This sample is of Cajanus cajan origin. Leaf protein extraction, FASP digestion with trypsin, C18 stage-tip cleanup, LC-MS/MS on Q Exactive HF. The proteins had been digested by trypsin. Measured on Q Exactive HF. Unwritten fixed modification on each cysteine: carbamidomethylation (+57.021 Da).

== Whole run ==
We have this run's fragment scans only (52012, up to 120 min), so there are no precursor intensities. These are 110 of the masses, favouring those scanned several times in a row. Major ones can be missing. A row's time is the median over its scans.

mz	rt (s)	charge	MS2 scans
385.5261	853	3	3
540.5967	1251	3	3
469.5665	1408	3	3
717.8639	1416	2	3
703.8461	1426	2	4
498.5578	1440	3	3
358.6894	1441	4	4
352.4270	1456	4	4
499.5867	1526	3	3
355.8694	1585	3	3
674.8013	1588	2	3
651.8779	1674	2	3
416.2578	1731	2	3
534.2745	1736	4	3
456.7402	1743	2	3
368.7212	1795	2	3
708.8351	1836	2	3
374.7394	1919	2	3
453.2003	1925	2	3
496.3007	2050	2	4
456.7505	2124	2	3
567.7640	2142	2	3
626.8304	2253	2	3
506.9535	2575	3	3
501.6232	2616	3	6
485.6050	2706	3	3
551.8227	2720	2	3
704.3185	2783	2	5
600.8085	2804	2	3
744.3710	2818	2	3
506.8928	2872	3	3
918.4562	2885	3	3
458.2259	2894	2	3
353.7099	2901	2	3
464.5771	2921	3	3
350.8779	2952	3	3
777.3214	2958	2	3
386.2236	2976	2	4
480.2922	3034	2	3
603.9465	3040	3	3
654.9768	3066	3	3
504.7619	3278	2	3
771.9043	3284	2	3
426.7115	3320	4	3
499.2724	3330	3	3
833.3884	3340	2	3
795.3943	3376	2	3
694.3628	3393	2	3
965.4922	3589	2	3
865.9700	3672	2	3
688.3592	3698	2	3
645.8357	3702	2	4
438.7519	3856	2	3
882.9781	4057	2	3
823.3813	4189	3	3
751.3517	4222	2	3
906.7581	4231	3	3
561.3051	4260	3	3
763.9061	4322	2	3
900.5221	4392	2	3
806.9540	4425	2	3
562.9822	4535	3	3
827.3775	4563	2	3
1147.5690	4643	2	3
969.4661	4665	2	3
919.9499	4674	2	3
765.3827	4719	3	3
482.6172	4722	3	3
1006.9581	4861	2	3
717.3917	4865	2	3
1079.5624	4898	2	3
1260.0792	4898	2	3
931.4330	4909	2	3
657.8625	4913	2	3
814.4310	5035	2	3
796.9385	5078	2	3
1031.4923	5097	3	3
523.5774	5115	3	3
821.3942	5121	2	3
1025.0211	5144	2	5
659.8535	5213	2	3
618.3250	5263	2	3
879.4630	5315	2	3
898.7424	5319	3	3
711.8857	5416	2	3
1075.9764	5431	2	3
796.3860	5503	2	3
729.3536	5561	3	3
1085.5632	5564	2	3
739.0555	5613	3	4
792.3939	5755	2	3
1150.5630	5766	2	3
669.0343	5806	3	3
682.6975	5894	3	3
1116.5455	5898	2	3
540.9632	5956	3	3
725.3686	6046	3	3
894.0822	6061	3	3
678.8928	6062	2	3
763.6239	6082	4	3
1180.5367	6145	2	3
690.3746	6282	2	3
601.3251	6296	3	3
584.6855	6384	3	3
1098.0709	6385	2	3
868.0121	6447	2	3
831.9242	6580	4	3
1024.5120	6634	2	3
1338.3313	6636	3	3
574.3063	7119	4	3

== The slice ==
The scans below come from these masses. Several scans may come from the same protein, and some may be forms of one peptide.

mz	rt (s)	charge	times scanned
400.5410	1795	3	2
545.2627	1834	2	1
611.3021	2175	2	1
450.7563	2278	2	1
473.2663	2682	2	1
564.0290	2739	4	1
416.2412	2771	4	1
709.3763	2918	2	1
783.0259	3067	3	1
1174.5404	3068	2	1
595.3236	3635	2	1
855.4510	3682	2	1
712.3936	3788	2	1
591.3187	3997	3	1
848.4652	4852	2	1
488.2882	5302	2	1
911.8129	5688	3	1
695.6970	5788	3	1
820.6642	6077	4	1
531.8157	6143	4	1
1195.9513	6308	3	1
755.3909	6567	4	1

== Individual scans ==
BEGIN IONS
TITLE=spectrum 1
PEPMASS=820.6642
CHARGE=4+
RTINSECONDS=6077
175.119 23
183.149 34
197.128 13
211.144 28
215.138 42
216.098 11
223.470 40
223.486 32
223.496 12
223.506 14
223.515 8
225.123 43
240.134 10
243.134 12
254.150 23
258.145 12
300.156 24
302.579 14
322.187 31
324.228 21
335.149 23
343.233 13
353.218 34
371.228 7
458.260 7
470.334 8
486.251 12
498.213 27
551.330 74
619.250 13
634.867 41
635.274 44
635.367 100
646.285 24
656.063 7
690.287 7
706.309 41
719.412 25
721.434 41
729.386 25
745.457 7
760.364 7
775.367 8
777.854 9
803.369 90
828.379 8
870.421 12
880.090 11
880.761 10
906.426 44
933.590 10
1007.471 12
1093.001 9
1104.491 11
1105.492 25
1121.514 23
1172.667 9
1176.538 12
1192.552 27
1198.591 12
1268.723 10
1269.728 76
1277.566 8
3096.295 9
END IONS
Peptide: none found

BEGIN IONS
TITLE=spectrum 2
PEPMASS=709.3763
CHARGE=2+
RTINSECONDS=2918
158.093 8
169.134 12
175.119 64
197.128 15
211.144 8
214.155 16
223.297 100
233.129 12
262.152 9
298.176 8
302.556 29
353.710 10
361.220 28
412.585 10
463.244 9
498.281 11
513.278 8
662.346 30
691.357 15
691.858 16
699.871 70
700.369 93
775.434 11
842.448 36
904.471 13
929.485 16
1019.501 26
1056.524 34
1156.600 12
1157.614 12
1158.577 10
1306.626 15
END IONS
Peptide: QIRDEITAEVSR via the M+1 peak
Estimated probability: 99%
Also possible: none
Protein: Uncharacterized protein (KK1_019008, A0A151TBI2)
Fragment matches: 175.119 is y1 | 262.152 is y2 | 361.220 is y3 | 662.346 is y6 | 775.434 is y7 | 904.471 is y8 | 1019.501 is y9 | 513.278 is b4 | 1056.524 is b9 | 158.093 is y1-NH3 | 1158.577 is y10-NH3 | 214.155 is a2 | 699.871 is p-H2O^2 | 700.369 is p-NH3^2

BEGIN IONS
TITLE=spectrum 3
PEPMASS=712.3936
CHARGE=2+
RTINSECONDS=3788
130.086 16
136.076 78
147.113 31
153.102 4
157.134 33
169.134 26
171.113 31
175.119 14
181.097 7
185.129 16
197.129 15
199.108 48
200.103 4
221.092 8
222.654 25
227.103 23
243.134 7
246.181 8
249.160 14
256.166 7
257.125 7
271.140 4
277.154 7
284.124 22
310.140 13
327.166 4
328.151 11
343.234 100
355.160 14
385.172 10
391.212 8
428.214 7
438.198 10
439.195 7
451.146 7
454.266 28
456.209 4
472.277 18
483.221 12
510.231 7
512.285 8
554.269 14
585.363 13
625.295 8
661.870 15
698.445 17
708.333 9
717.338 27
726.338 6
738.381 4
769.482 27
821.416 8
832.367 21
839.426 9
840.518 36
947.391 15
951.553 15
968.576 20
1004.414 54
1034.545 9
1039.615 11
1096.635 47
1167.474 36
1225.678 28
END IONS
Peptide: TPEGAQAALLEPVK
Estimated probability: 99%
Also possible: none
Protein: RRM domain-containing protein (KK1_014679, A0A151SWS3)
Fragment matches: 147.113 is y1 | 246.181 is y2 | 343.234 is y3 | 472.277 is y4 | 585.363 is y5 | 698.445 is y6 | 769.482 is y7 | 840.518 is y8 | 968.576 is y9 | 1039.615 is y10 | 1096.635 is y11 | 1225.678 is y12 | 661.870 is y13^2 | 199.108 is b2 | 328.151 is b3 | 385.172 is b4 | 456.209 is b5 | 726.338 is b8 | 839.426 is b9 | 130.086 is y1-NH3 | 454.266 is y4-H2O | 951.553 is y9-NH3 | 181.097 is b2-H2O | 310.140 is b3-H2O | 438.198 is b5-H2O | 708.333 is b8-H2O | 821.416 is b9-H2O | 171.113 is a2 | 428.214 is a5 | 157.134 is AL-CO internal | 169.134 is PV-CO internal | 185.129 is AL internal | 197.129 is PV internal | 200.103 is AQ internal | 227.103 is PE internal | 243.134 is LE internal | 256.166 is AAL internal | 257.125 is GAQ internal | 271.140 is AQA internal | 284.124 is PEG internal | 355.160 is PEGA internal | 483.221 is PEGAQ internal

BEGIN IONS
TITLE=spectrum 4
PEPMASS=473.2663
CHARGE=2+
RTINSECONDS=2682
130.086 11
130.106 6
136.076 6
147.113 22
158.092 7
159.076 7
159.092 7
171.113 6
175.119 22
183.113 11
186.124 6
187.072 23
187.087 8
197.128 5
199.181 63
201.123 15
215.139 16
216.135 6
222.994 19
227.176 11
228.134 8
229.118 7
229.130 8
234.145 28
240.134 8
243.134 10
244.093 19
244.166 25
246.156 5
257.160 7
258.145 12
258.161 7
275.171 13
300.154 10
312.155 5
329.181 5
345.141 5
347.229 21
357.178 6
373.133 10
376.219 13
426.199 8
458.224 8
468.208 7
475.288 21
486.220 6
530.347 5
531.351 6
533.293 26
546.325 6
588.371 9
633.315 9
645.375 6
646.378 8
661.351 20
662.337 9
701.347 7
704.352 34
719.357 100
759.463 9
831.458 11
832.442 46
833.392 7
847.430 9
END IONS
Peptide: ILGEGELSK
Estimated probability: 99%
Also possible: none
Protein: Large ribosomal subunit protein uL15/eL18 domain-containing protein (KK1_034015, A0A151RPL3)
Fragment matches: 147.113 is y1 | 234.145 is y2 | 347.229 is y3 | 533.293 is y5 | 662.337 is y6 | 719.357 is y7 | 832.442 is y8 | 227.176 is b2 | 130.086 is y1-NH3 | 216.135 is y2-H2O | 258.145 is y5-H2O^2 | 701.347 is y7-H2O | 199.181 is a2 | 159.076 is GE-CO internal | 171.113 is LG internal | 183.113 is LS-H2O internal | 187.072 is GE internal | 201.123 is LS internal | 215.139 is EL-CO internal | 243.134 is EL internal | 244.093 is GEG internal | 300.154 is LGE internal | 357.178 is LGEG internal | 373.133 is GEGE internal
Apparently also in the isolation window: VWDAVTGAK (2+), giving 275.171 is y3 | 376.219 is y4 | 475.288 is y5 | 546.325 is y6 | 661.351 is y7 | 847.430 is y8

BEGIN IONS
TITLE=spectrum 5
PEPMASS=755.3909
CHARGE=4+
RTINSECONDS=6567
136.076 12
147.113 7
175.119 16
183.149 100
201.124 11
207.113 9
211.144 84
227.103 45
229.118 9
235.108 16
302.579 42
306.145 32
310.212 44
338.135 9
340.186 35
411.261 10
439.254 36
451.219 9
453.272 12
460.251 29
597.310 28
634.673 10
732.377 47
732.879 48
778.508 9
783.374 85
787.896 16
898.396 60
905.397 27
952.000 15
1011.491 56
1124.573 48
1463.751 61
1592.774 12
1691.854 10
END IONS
Peptide: unknown

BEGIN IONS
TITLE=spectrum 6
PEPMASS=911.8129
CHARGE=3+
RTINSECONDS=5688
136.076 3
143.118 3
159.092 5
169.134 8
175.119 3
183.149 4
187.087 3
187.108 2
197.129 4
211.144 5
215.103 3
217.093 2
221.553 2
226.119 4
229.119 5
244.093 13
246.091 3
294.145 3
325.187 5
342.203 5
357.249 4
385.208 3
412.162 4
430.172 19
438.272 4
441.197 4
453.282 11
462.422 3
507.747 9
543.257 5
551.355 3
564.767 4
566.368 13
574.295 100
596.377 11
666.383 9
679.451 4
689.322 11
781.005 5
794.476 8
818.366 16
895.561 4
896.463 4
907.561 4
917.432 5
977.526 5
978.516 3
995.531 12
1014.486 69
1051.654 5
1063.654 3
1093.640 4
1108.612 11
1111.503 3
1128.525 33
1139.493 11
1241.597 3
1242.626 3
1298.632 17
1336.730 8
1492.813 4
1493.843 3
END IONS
Peptide: ENWIKPGAVIIDVGINPVEDPNSTR
Estimated probability: 99%
Also possible: none
Protein: Uncharacterized protein (KK1_019008, A0A151TBI2)
Fragment matches: 175.119 is y1 | 574.295 is y5 | 689.322 is y6 | 818.366 is y7 | 917.432 is y8 | 1014.486 is y9 | 507.747 is y9^2 | 1128.525 is y10 | 564.767 is y10^2 | 1298.632 is y12 | 244.093 is b2 | 430.172 is b3 | 543.257 is b4 | 896.463 is b8 | 995.531 is b9 | 1108.612 is b10 | 1336.730 is b12 | 1492.813 is b14 | 1111.503 is y10-NH3 | 412.162 is b3-H2O | 977.526 is b9-H2O | 169.134 is PV-CO internal | 187.108 is DV-CO internal | 197.129 is PV internal | 215.103 is DV internal | 226.119 is PGA internal | 229.119 is ID internal | 325.187 is INP internal | 342.203 is IID internal | 385.208 is IDVG internal | 438.272 is PGAVI internal | 441.197 is PVED internal | 551.355 is PGAVII internal | 159.092 is Imm-W
Apparently also in the isolation window: ESIVDVEGVVSIPAAPIK (2+), giving 357.249 is y3 | 596.377 is y6 | 895.561 is y9 | 1051.654 is y11

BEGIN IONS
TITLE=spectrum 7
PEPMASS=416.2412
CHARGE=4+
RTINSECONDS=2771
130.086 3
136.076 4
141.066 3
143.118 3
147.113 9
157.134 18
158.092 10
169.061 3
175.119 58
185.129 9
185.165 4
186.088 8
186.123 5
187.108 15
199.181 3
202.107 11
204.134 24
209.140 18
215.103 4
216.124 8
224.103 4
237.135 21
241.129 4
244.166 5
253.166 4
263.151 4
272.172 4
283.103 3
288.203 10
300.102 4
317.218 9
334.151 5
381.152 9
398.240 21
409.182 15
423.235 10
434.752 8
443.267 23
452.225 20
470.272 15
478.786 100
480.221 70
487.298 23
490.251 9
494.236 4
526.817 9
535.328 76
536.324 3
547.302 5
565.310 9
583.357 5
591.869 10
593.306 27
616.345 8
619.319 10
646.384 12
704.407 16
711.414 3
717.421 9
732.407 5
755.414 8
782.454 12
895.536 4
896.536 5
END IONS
Peptide: HVDGALLALREPSKR
Estimated probability: 99%
Also possible: none
Protein: RRM domain-containing protein (KK1_014679, A0A151SWS3)
Fragment matches: 175.119 is y1 | 487.298 is y4 | 616.345 is y5 | 443.267 is y7^2 | 478.786 is y8^2 | 535.328 is y9^2 | 591.869 is y10^2 | 237.135 is b2 | 409.182 is b4 | 480.221 is b5 | 593.306 is b6 | 158.092 is y1-NH3 | 470.272 is y4-NH3 | 755.414 is y6-NH3 | 434.752 is y7-NH3^2 | 526.817 is y9-NH3^2 | 583.357 is y10-NH3^2 | 704.407 is y13-H2O^2 | 334.151 is b3-H2O | 209.140 is a2 | 452.225 is a5 | 565.310 is a6 | 157.134 is AL-CO internal | 185.129 is AL internal | 187.108 is VD-CO internal | 215.103 is VD internal

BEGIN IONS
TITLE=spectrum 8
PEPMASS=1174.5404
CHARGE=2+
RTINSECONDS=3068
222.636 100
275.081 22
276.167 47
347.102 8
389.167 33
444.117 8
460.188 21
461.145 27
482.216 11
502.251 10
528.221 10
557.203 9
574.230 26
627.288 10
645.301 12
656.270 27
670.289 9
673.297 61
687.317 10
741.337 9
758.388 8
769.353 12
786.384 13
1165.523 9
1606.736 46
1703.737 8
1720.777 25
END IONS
Peptide: EFNHVNPQDDEEGKVFADTR via the M+1 peak
Estimated probability: 60%
Also possible: something else (40%)
Protein: peptidylprolyl isomerase (KK1_041296, A0A151R4F2), if the peptide is right
Fragment matches: 276.167 is y2 | 1606.736 is y14 | 1720.777 is y15 | 528.221 is b4 | 627.288 is b5 | 741.337 is b6 | 1703.737 is y15-NH3 | 1165.523 is p-NH3^2

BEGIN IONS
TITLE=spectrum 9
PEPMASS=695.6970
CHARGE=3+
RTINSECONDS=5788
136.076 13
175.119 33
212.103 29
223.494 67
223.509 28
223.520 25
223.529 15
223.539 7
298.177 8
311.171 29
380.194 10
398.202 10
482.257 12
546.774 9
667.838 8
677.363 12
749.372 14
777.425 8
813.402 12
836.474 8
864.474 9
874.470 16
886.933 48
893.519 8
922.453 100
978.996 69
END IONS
Peptide: KLAFQYLEELRNEFER
Estimated probability: 99%
Also possible: none
Protein: 25.3 kDa vesicle transport protein (KK1_027707, A0A151S6L2)
Fragment matches: 175.119 is y1 | 482.257 is y7^2 | 546.774 is y8^2 | 667.838 is y10^2 | 749.372 is y11^2 | 813.402 is y12^2 | 886.933 is y13^2 | 922.453 is y14^2 | 978.996 is y15^2 | 136.076 is Imm-Y

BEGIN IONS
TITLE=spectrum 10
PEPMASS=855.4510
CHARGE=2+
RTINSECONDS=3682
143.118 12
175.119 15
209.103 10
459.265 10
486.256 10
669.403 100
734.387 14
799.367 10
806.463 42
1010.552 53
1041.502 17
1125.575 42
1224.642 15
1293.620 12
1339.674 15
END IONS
Peptide: IEKDVDGFHPLNIGR
Estimated probability: 99%
Also possible: none
Protein: Uncharacterized protein (KK1_019008, A0A151TBI2)
Fragment matches: 175.119 is y1 | 459.265 is y4 | 669.403 is y6 | 806.463 is y7 | 1010.552 is y9 | 1125.575 is y10 | 1224.642 is y11 | 1339.674 is y12 | 734.387 is y13^2 | 486.256 is b4 | 1041.502 is b9

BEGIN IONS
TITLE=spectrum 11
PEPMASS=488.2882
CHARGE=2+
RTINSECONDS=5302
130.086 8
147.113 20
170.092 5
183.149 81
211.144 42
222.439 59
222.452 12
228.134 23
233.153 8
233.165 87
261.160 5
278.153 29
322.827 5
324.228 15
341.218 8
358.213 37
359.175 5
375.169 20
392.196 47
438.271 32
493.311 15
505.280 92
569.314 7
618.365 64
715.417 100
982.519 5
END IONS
Peptide: FLPILNMK
Estimated probability: 99%
Also possible: none
Protein: LRR receptor-like serine/threonine-protein kinase At1g56140 family (KK1_027885, A0A151S658)
Fragment matches: 147.113 is y1 | 278.153 is y2 | 392.196 is y3 | 505.280 is y4 | 618.365 is y5 | 715.417 is y6 | 261.160 is b2 | 358.213 is b3 | 130.086 is y1-NH3 | 375.169 is y3-NH3 | 233.165 is a2 | 183.149 is LP-CO internal | 211.144 is LP internal | 228.134 is LN internal | 324.228 is LPI internal | 341.218 is ILN internal | 359.175 is LNM internal | 438.271 is PILN internal | 569.314 is PILNM internal

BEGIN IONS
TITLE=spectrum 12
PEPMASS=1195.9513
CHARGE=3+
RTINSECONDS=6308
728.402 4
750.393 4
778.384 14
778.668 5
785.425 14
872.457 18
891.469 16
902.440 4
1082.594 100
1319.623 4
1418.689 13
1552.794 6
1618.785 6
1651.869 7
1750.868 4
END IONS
Peptide: HAGDLGNIIANADGVAETTIVDNQIPLSGPNSVVGR via the M+1 peak
Estimated probability: 90%
Also possible: none
Protein: superoxide dismutase (KK1_022231, A0A151TNH4)
Fragment matches: 728.402 is y7 | 785.425 is y8 | 872.457 is y9 | 1082.594 is y11 | 1552.794 is y15 | 1651.869 is y16 | 778.384 is b8 | 891.469 is b9 | 1319.623 is b14 | 1418.689 is b15 | 1618.785 is b17 | 902.440 is b19-NH3^2 | 750.393 is a8

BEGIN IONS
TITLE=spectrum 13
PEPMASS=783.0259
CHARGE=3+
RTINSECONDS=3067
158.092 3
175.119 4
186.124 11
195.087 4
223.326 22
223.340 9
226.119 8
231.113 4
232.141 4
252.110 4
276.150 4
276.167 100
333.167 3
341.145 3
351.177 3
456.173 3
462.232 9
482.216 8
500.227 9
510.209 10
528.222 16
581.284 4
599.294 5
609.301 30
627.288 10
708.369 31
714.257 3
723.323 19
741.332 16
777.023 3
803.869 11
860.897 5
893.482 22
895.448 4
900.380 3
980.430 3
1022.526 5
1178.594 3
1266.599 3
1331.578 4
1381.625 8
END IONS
Peptide: EFNHVNPQDDEEGKVFADTR
Estimated probability: 99%
Also possible: none
Protein: peptidylprolyl isomerase (KK1_041296, A0A151R4F2)
Fragment matches: 175.119 is y1 | 276.167 is y2 | 462.232 is y4 | 609.301 is y5 | 708.369 is y6 | 893.482 is y8 | 1022.526 is y9 | 1266.599 is y11 | 1381.625 is y12 | 803.869 is y14^2 | 860.897 is y15^2 | 528.222 is b4 | 627.288 is b5 | 741.332 is b6 | 158.092 is y1-NH3 | 510.209 is b4-H2O | 723.323 is b6-H2O | 500.227 is a4 | 599.294 is a5 | 777.023 is p-H2O^3 | 186.124 is GK internal | 226.119 is PQ internal | 252.110 is NH internal | 341.145 is PQD internal | 351.177 is NHV internal | 456.173 is PQDD internal | 714.257 is PQDDEE internal

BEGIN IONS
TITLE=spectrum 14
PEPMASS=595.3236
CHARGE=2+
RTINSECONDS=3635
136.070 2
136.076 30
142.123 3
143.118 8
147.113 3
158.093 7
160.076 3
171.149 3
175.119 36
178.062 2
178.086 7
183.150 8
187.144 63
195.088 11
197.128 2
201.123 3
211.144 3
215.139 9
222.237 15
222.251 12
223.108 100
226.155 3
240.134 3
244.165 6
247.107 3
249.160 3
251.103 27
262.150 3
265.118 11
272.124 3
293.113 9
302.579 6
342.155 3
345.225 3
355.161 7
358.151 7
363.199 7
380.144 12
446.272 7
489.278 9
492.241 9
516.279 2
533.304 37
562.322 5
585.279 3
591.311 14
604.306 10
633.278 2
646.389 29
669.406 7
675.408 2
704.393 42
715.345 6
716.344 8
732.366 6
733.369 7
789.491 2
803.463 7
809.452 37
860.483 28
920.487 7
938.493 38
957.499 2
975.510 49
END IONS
Peptide: TLDGVLVESTR
Estimated probability: 99%
Also possible: none
Protein: peptidylprolyl isomerase (KK1_041296, A0A151R4F2)
Fragment matches: 175.119 is y1 | 363.199 is y3 | 492.241 is y4 | 591.311 is y5 | 704.393 is y6 | 803.463 is y7 | 860.483 is y8 | 975.510 is y9 | 215.139 is b2 | 158.093 is y1-NH3 | 957.499 is y9-H2O | 197.128 is b2-H2O | 187.144 is a2 | 272.124 is DGV internal

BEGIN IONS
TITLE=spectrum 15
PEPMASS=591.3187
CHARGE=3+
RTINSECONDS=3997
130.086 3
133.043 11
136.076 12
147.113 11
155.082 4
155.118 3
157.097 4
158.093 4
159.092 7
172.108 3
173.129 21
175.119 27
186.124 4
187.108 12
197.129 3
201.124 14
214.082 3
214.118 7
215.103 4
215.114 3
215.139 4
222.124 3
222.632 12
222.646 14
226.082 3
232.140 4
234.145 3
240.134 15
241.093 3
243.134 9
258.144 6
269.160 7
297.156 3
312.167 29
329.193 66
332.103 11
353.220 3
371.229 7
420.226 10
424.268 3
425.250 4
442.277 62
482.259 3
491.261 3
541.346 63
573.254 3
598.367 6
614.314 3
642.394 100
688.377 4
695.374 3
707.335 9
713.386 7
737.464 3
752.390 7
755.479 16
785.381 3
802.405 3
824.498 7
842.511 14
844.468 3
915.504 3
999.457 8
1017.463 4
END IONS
Peptide: EKLENVGCSLTVLPGR
Estimated probability: 99%
Also possible: none
Protein: Large ribosomal subunit protein uL15/eL18 domain-containing protein (KK1_034015, A0A151RPL3)
Fragment matches: 175.119 is y1 | 232.140 is y2 | 329.193 is y3 | 442.277 is y4 | 541.346 is y5 | 642.394 is y6 | 755.479 is y7 | 842.511 is y8 | 258.144 is b2 | 371.229 is b3 | 614.314 is b5 | 713.386 is b6 | 1017.463 is b9 | 158.093 is y1-NH3 | 215.114 is y2-NH3 | 312.167 is y3-NH3 | 424.268 is y4-H2O | 425.250 is y4-NH3 | 737.464 is y7-H2O | 824.498 is y8-H2O | 240.134 is b2-H2O | 353.220 is b3-H2O | 482.259 is b4-H2O | 695.374 is b6-H2O | 752.390 is b7-H2O | 999.457 is b9-H2O | 155.082 is PG internal | 157.097 is VG internal | 173.129 is SL-CO internal | 186.124 is NV-CO internal | 197.129 is LT-H2O internal | 201.124 is SL internal | 214.118 is NV internal | 215.139 is LT internal | 243.134 is LE internal | 133.043 is Imm-C(cam)

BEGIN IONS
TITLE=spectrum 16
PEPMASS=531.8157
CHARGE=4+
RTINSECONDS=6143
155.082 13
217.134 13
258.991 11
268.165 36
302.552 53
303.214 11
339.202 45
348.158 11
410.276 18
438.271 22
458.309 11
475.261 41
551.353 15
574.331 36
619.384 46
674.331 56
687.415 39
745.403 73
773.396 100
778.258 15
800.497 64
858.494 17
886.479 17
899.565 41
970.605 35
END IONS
Peptide: MRESIGVIPGLAVILVGDRK via the M+1 peak
Estimated probability: 99%
Also possible: none
Protein: Uncharacterized protein (KK1_019008, A0A151TBI2)
Fragment matches: 303.214 is y2 | 475.261 is y4 | 574.331 is y5 | 687.415 is y6 | 800.497 is y7 | 899.565 is y8 | 970.605 is y9 | 619.384 is y12^2 | 674.331 is b6 | 773.396 is b7 | 886.479 is b8 | 745.403 is a7 | 155.082 is PG internal | 268.165 is IPG internal | 339.202 is PGLA internal | 438.271 is PGLAV internal | 551.353 is PGLAVI internal

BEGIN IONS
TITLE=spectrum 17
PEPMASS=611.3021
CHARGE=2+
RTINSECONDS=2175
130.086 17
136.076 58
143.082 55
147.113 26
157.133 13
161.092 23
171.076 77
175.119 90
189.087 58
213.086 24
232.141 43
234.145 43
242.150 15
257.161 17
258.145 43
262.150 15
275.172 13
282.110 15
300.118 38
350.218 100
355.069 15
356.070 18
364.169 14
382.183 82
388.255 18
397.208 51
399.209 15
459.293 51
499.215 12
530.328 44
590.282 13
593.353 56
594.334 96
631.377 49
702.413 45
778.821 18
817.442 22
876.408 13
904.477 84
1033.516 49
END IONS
Peptide: STESDATAALQK
Estimated probability: 99%
Also possible: none
Protein: peptidylprolyl isomerase (KK1_041296, A0A151R4F2)
Fragment matches: 147.113 is y1 | 275.172 is y2 | 388.255 is y3 | 459.293 is y4 | 530.328 is y5 | 631.377 is y6 | 702.413 is y7 | 817.442 is y8 | 904.477 is y9 | 1033.516 is y10 | 189.087 is b2 | 130.086 is y1-NH3 | 257.161 is y2-H2O | 258.145 is y2-NH3 | 171.076 is b2-H2O | 300.118 is b3-H2O | 161.092 is a2 | 143.082 is AA internal | 242.150 is LQ internal

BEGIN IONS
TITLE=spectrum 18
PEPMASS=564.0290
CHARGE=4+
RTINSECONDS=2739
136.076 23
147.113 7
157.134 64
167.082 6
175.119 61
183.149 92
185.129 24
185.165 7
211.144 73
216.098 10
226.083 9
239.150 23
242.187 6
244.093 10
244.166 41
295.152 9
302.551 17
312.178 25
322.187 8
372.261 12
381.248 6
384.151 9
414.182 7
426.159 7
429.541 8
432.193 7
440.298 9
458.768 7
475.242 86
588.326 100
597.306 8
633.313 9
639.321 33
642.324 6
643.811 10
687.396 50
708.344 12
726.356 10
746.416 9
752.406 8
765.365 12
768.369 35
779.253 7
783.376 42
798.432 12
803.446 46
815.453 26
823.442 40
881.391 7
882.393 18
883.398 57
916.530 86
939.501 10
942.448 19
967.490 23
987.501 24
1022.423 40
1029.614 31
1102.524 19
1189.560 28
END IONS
Peptide: ALVRPGGGDSGPSDGDQVIYHR
Estimated probability: 99%
Also possible: none
Protein: peptidylprolyl isomerase (KK1_041296, A0A151R4F2)
Fragment matches: 175.119 is y1 | 312.178 is y2 | 475.242 is y3 | 588.326 is y4 | 687.396 is y5 | 815.453 is y6 | 987.501 is y8 | 1102.524 is y9 | 1189.560 is y10 | 643.811 is y11^2 | 429.541 is y11^3 | 185.129 is b2 | 440.298 is b4 | 823.442 is b9 | 967.490 is b11 | 295.152 is y2-NH3 | 798.432 is y6-NH3 | 157.134 is a2 | 939.501 is a11 | 216.098 is DQ-CO internal | 244.093 is DQ internal | 384.151 is PGGGD internal | 136.076 is Imm-Y

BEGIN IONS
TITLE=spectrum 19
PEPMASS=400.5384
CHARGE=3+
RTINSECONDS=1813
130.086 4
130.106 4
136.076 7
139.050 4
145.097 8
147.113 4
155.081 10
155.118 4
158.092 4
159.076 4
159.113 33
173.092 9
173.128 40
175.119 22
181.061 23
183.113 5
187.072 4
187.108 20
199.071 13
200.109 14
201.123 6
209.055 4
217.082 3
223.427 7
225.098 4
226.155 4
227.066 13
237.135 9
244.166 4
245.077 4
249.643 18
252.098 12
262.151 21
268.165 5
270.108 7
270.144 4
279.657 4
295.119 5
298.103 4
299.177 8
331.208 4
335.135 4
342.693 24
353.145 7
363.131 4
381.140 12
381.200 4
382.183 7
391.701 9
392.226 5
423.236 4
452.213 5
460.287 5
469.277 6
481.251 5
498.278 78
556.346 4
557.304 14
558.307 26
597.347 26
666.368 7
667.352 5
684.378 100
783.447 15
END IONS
Peptide: EDATVSVVHSR
Estimated probability: 99%
Also possible: none
Protein: Uncharacterized protein (KK1_019008, A0A151TBI2)
Fragment matches: 175.119 is y1 | 262.151 is y2 | 200.109 is y3^2 | 498.278 is y4 | 249.643 is y4^2 | 597.347 is y5 | 299.177 is y5^2 | 684.378 is y6 | 342.693 is y6^2 | 783.447 is y7 | 392.226 is y7^2 | 245.077 is b2 | 158.092 is y1-NH3 | 381.200 is y3-H2O | 382.183 is y3-NH3 | 481.251 is y4-NH3 | 666.368 is y6-H2O | 667.352 is y6-NH3 | 227.066 is b2-H2O | 298.103 is b3-H2O | 217.082 is a2 | 145.097 is AT-CO internal | 155.081 is AT-H2O internal | 159.076 is DA-CO internal | 159.113 is VS-CO internal | 173.092 is AT internal | 173.128 is TV-CO internal | 183.113 is TV-H2O internal | 187.072 is DA internal | 187.108 is VS internal | 201.123 is TV internal | 225.098 is HS internal | 237.135 is VH internal | 423.236 is SVVH internal

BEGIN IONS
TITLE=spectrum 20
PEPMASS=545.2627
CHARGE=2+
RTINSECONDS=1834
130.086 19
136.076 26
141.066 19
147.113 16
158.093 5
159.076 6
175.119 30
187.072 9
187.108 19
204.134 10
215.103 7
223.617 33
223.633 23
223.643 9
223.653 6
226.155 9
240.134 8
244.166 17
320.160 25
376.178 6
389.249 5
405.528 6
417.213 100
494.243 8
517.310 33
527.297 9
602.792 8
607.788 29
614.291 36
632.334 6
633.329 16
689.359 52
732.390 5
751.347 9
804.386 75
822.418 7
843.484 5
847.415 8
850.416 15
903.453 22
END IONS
Peptide: ADVDGDQITR
Estimated probability: 99%
Also possible: none
Protein: peptidylprolyl isomerase (KK1_041296, A0A151R4F2)
Fragment matches: 175.119 is y1 | 389.249 is y3 | 517.310 is y4 | 632.334 is y5 | 689.359 is y6 | 804.386 is y7 | 903.453 is y8 | 187.072 is b2 | 158.093 is y1-NH3 | 159.076 is a2

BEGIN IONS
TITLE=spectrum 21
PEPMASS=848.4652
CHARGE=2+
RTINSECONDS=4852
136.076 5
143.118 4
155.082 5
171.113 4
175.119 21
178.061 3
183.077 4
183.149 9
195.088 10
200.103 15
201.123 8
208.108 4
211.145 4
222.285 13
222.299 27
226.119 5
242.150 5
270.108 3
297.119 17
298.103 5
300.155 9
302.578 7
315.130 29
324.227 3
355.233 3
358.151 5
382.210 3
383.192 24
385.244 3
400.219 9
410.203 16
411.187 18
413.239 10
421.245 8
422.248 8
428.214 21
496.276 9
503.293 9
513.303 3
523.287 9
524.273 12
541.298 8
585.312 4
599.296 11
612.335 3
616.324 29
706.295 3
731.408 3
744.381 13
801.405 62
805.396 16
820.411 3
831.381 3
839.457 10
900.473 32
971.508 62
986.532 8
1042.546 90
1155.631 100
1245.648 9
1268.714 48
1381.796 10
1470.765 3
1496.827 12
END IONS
Peptide: QADIIIAAVGQPNMVR
Estimated probability: 99%
Also possible: none
Protein: Uncharacterized protein (KK1_019008, A0A151TBI2)
Fragment matches: 175.119 is y1 | 616.324 is y5 | 744.381 is y6 | 801.405 is y7 | 900.473 is y8 | 971.508 is y9 | 1042.546 is y10 | 1155.631 is y11 | 1268.714 is y12 | 1381.796 is y13 | 1496.827 is y14 | 200.103 is b2 | 315.130 is b3 | 428.214 is b4 | 541.298 is b5 | 599.296 is y5-NH3 | 183.077 is b2-NH3 | 297.119 is b3-H2O | 298.103 is b3-NH3 | 410.203 is b4-H2O | 411.187 is b4-NH3 | 523.287 is b5-H2O | 524.273 is b5-NH3 | 400.219 is a4 | 513.303 is a5 | 839.457 is p-H2O^2 | 143.118 is AV-CO internal | 171.113 is AV internal | 226.119 is QP internal | 242.150 is AAV internal | 300.155 is ADI internal | 355.233 is IAAV internal | 382.210 is VGQP internal | 413.239 is ADII internal

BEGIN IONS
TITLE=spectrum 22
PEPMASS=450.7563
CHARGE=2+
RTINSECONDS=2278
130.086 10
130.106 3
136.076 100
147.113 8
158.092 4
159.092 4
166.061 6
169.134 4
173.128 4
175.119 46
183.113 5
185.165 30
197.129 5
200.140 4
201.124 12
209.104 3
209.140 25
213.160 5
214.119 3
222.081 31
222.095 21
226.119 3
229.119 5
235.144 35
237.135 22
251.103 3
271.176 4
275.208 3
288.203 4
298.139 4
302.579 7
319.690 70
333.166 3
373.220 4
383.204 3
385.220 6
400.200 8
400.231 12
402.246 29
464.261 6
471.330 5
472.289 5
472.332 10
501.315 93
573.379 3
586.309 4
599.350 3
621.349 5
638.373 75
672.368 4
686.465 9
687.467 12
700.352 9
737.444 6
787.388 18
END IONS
Peptide: YVHVNLR
Estimated probability: 99%
Also possible: none
Protein: Large ribosomal subunit protein uL15/eL18 domain-containing protein (KK1_034015, A0A151RPL3)
Fragment matches: 175.119 is y1 | 288.203 is y2 | 402.246 is y3 | 501.315 is y4 | 638.373 is y5 | 319.690 is y5^2 | 737.444 is y6 | 400.200 is b3 | 158.092 is y1-NH3 | 271.176 is y2-NH3 | 385.220 is y3-NH3 | 621.349 is y5-NH3 | 235.144 is a2 | 209.140 is VH-CO internal | 214.119 is VN internal | 237.135 is VH internal | 464.261 is HVNL internal | 136.076 is Imm-Y

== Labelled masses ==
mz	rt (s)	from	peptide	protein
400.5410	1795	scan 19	EDATVSVVHSR	Uncharacterized protein (A0A151TBI2)
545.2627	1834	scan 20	ADVDGDQITR	peptidylprolyl isomerase (A0A151R4F2)
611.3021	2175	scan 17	STESDATAALQK	peptidylprolyl isomerase (A0A151R4F2)
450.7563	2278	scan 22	YVHVNLR	Large ribosomal subunit protein uL15/eL18 domain-containing protein (A0A151RPL3)
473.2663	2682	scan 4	ILGEGELSK	Large ribosomal subunit protein uL15/eL18 domain-containing protein (A0A151RPL3)
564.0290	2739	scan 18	ALVRPGGGDSGPSDGDQVIYHR	peptidylprolyl isomerase (A0A151R4F2)
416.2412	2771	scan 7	HVDGALLALREPSKR	RRM domain-containing protein (A0A151SWS3)
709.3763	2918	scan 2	QIRDEITAEVSR via the M+1 peak	Uncharacterized protein (A0A151TBI2)
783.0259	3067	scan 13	EFNHVNPQDDEEGKVFADTR	peptidylprolyl isomerase (A0A151R4F2)
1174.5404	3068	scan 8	EFNHVNPQDDEEGKVFADTR via the M+1 peak (uncertain)	peptidylprolyl isomerase (A0A151R4F2), if the peptide is right
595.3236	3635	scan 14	TLDGVLVESTR	peptidylprolyl isomerase (A0A151R4F2)
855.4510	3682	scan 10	IEKDVDGFHPLNIGR	Uncharacterized protein (A0A151TBI2)
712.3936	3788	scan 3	TPEGAQAALLEPVK	RRM domain-containing protein (A0A151SWS3)
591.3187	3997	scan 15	EKLENVGCSLTVLPGR	Large ribosomal subunit protein uL15/eL18 domain-containing protein (A0A151RPL3)
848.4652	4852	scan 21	QADIIIAAVGQPNMVR	Uncharacterized protein (A0A151TBI2)
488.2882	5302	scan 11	FLPILNMK	LRR receptor-like serine/threonine-protein kinase At1g56140 family (A0A151S658)
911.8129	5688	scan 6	ENWIKPGAVIIDVGINPVEDPNSTR	Uncharacterized protein (A0A151TBI2)
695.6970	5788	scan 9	KLAFQYLEELRNEFER	25.3 kDa vesicle transport protein (A0A151S6L2)
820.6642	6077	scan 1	unassigned	-
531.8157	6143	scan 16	MRESIGVIPGLAVILVGDRK via the M+1 peak	Uncharacterized protein (A0A151TBI2)
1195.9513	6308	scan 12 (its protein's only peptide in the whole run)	HAGDLGNIIANADGVAETTIVDNQIPLSGPNSVVGR via the M+1 peak	superoxide dismutase (A0A151TNH4) (rests on one peptide)
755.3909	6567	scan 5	unassigned	-

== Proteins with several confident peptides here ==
- Scans 2, 6, 10, 16, 19 and 21: 6 peptides of Uncharacterized protein (KK1_019008, A0A151TBI2). These scans cover residues 18-49, 120-134, 183-193 and 203-243 of its 293 residues.
- Scans 3 and 7: 2 peptides of RRM domain-containing protein (KK1_014679, A0A151SWS3). These scans cover residues 119-133 and 211-224 of its 381 residues.
- Scans 4, 15 and 22: 3 peptides of Large ribosomal subunit protein uL15/eL18 domain-containing protein (KK1_034015, A0A151RPL3). These scans cover residues 44-50, 87-95 and 110-125 of its 158 residues.
- Scans 13, 14, 17, 18 and 20: 5 peptides of peptidylprolyl isomerase (KK1_041296, A0A151R4F2). These scans cover residues 36-57, 61-71, 414-433, 500-511 and 543-552 of its 607 residues. Scan 8 may belong here too.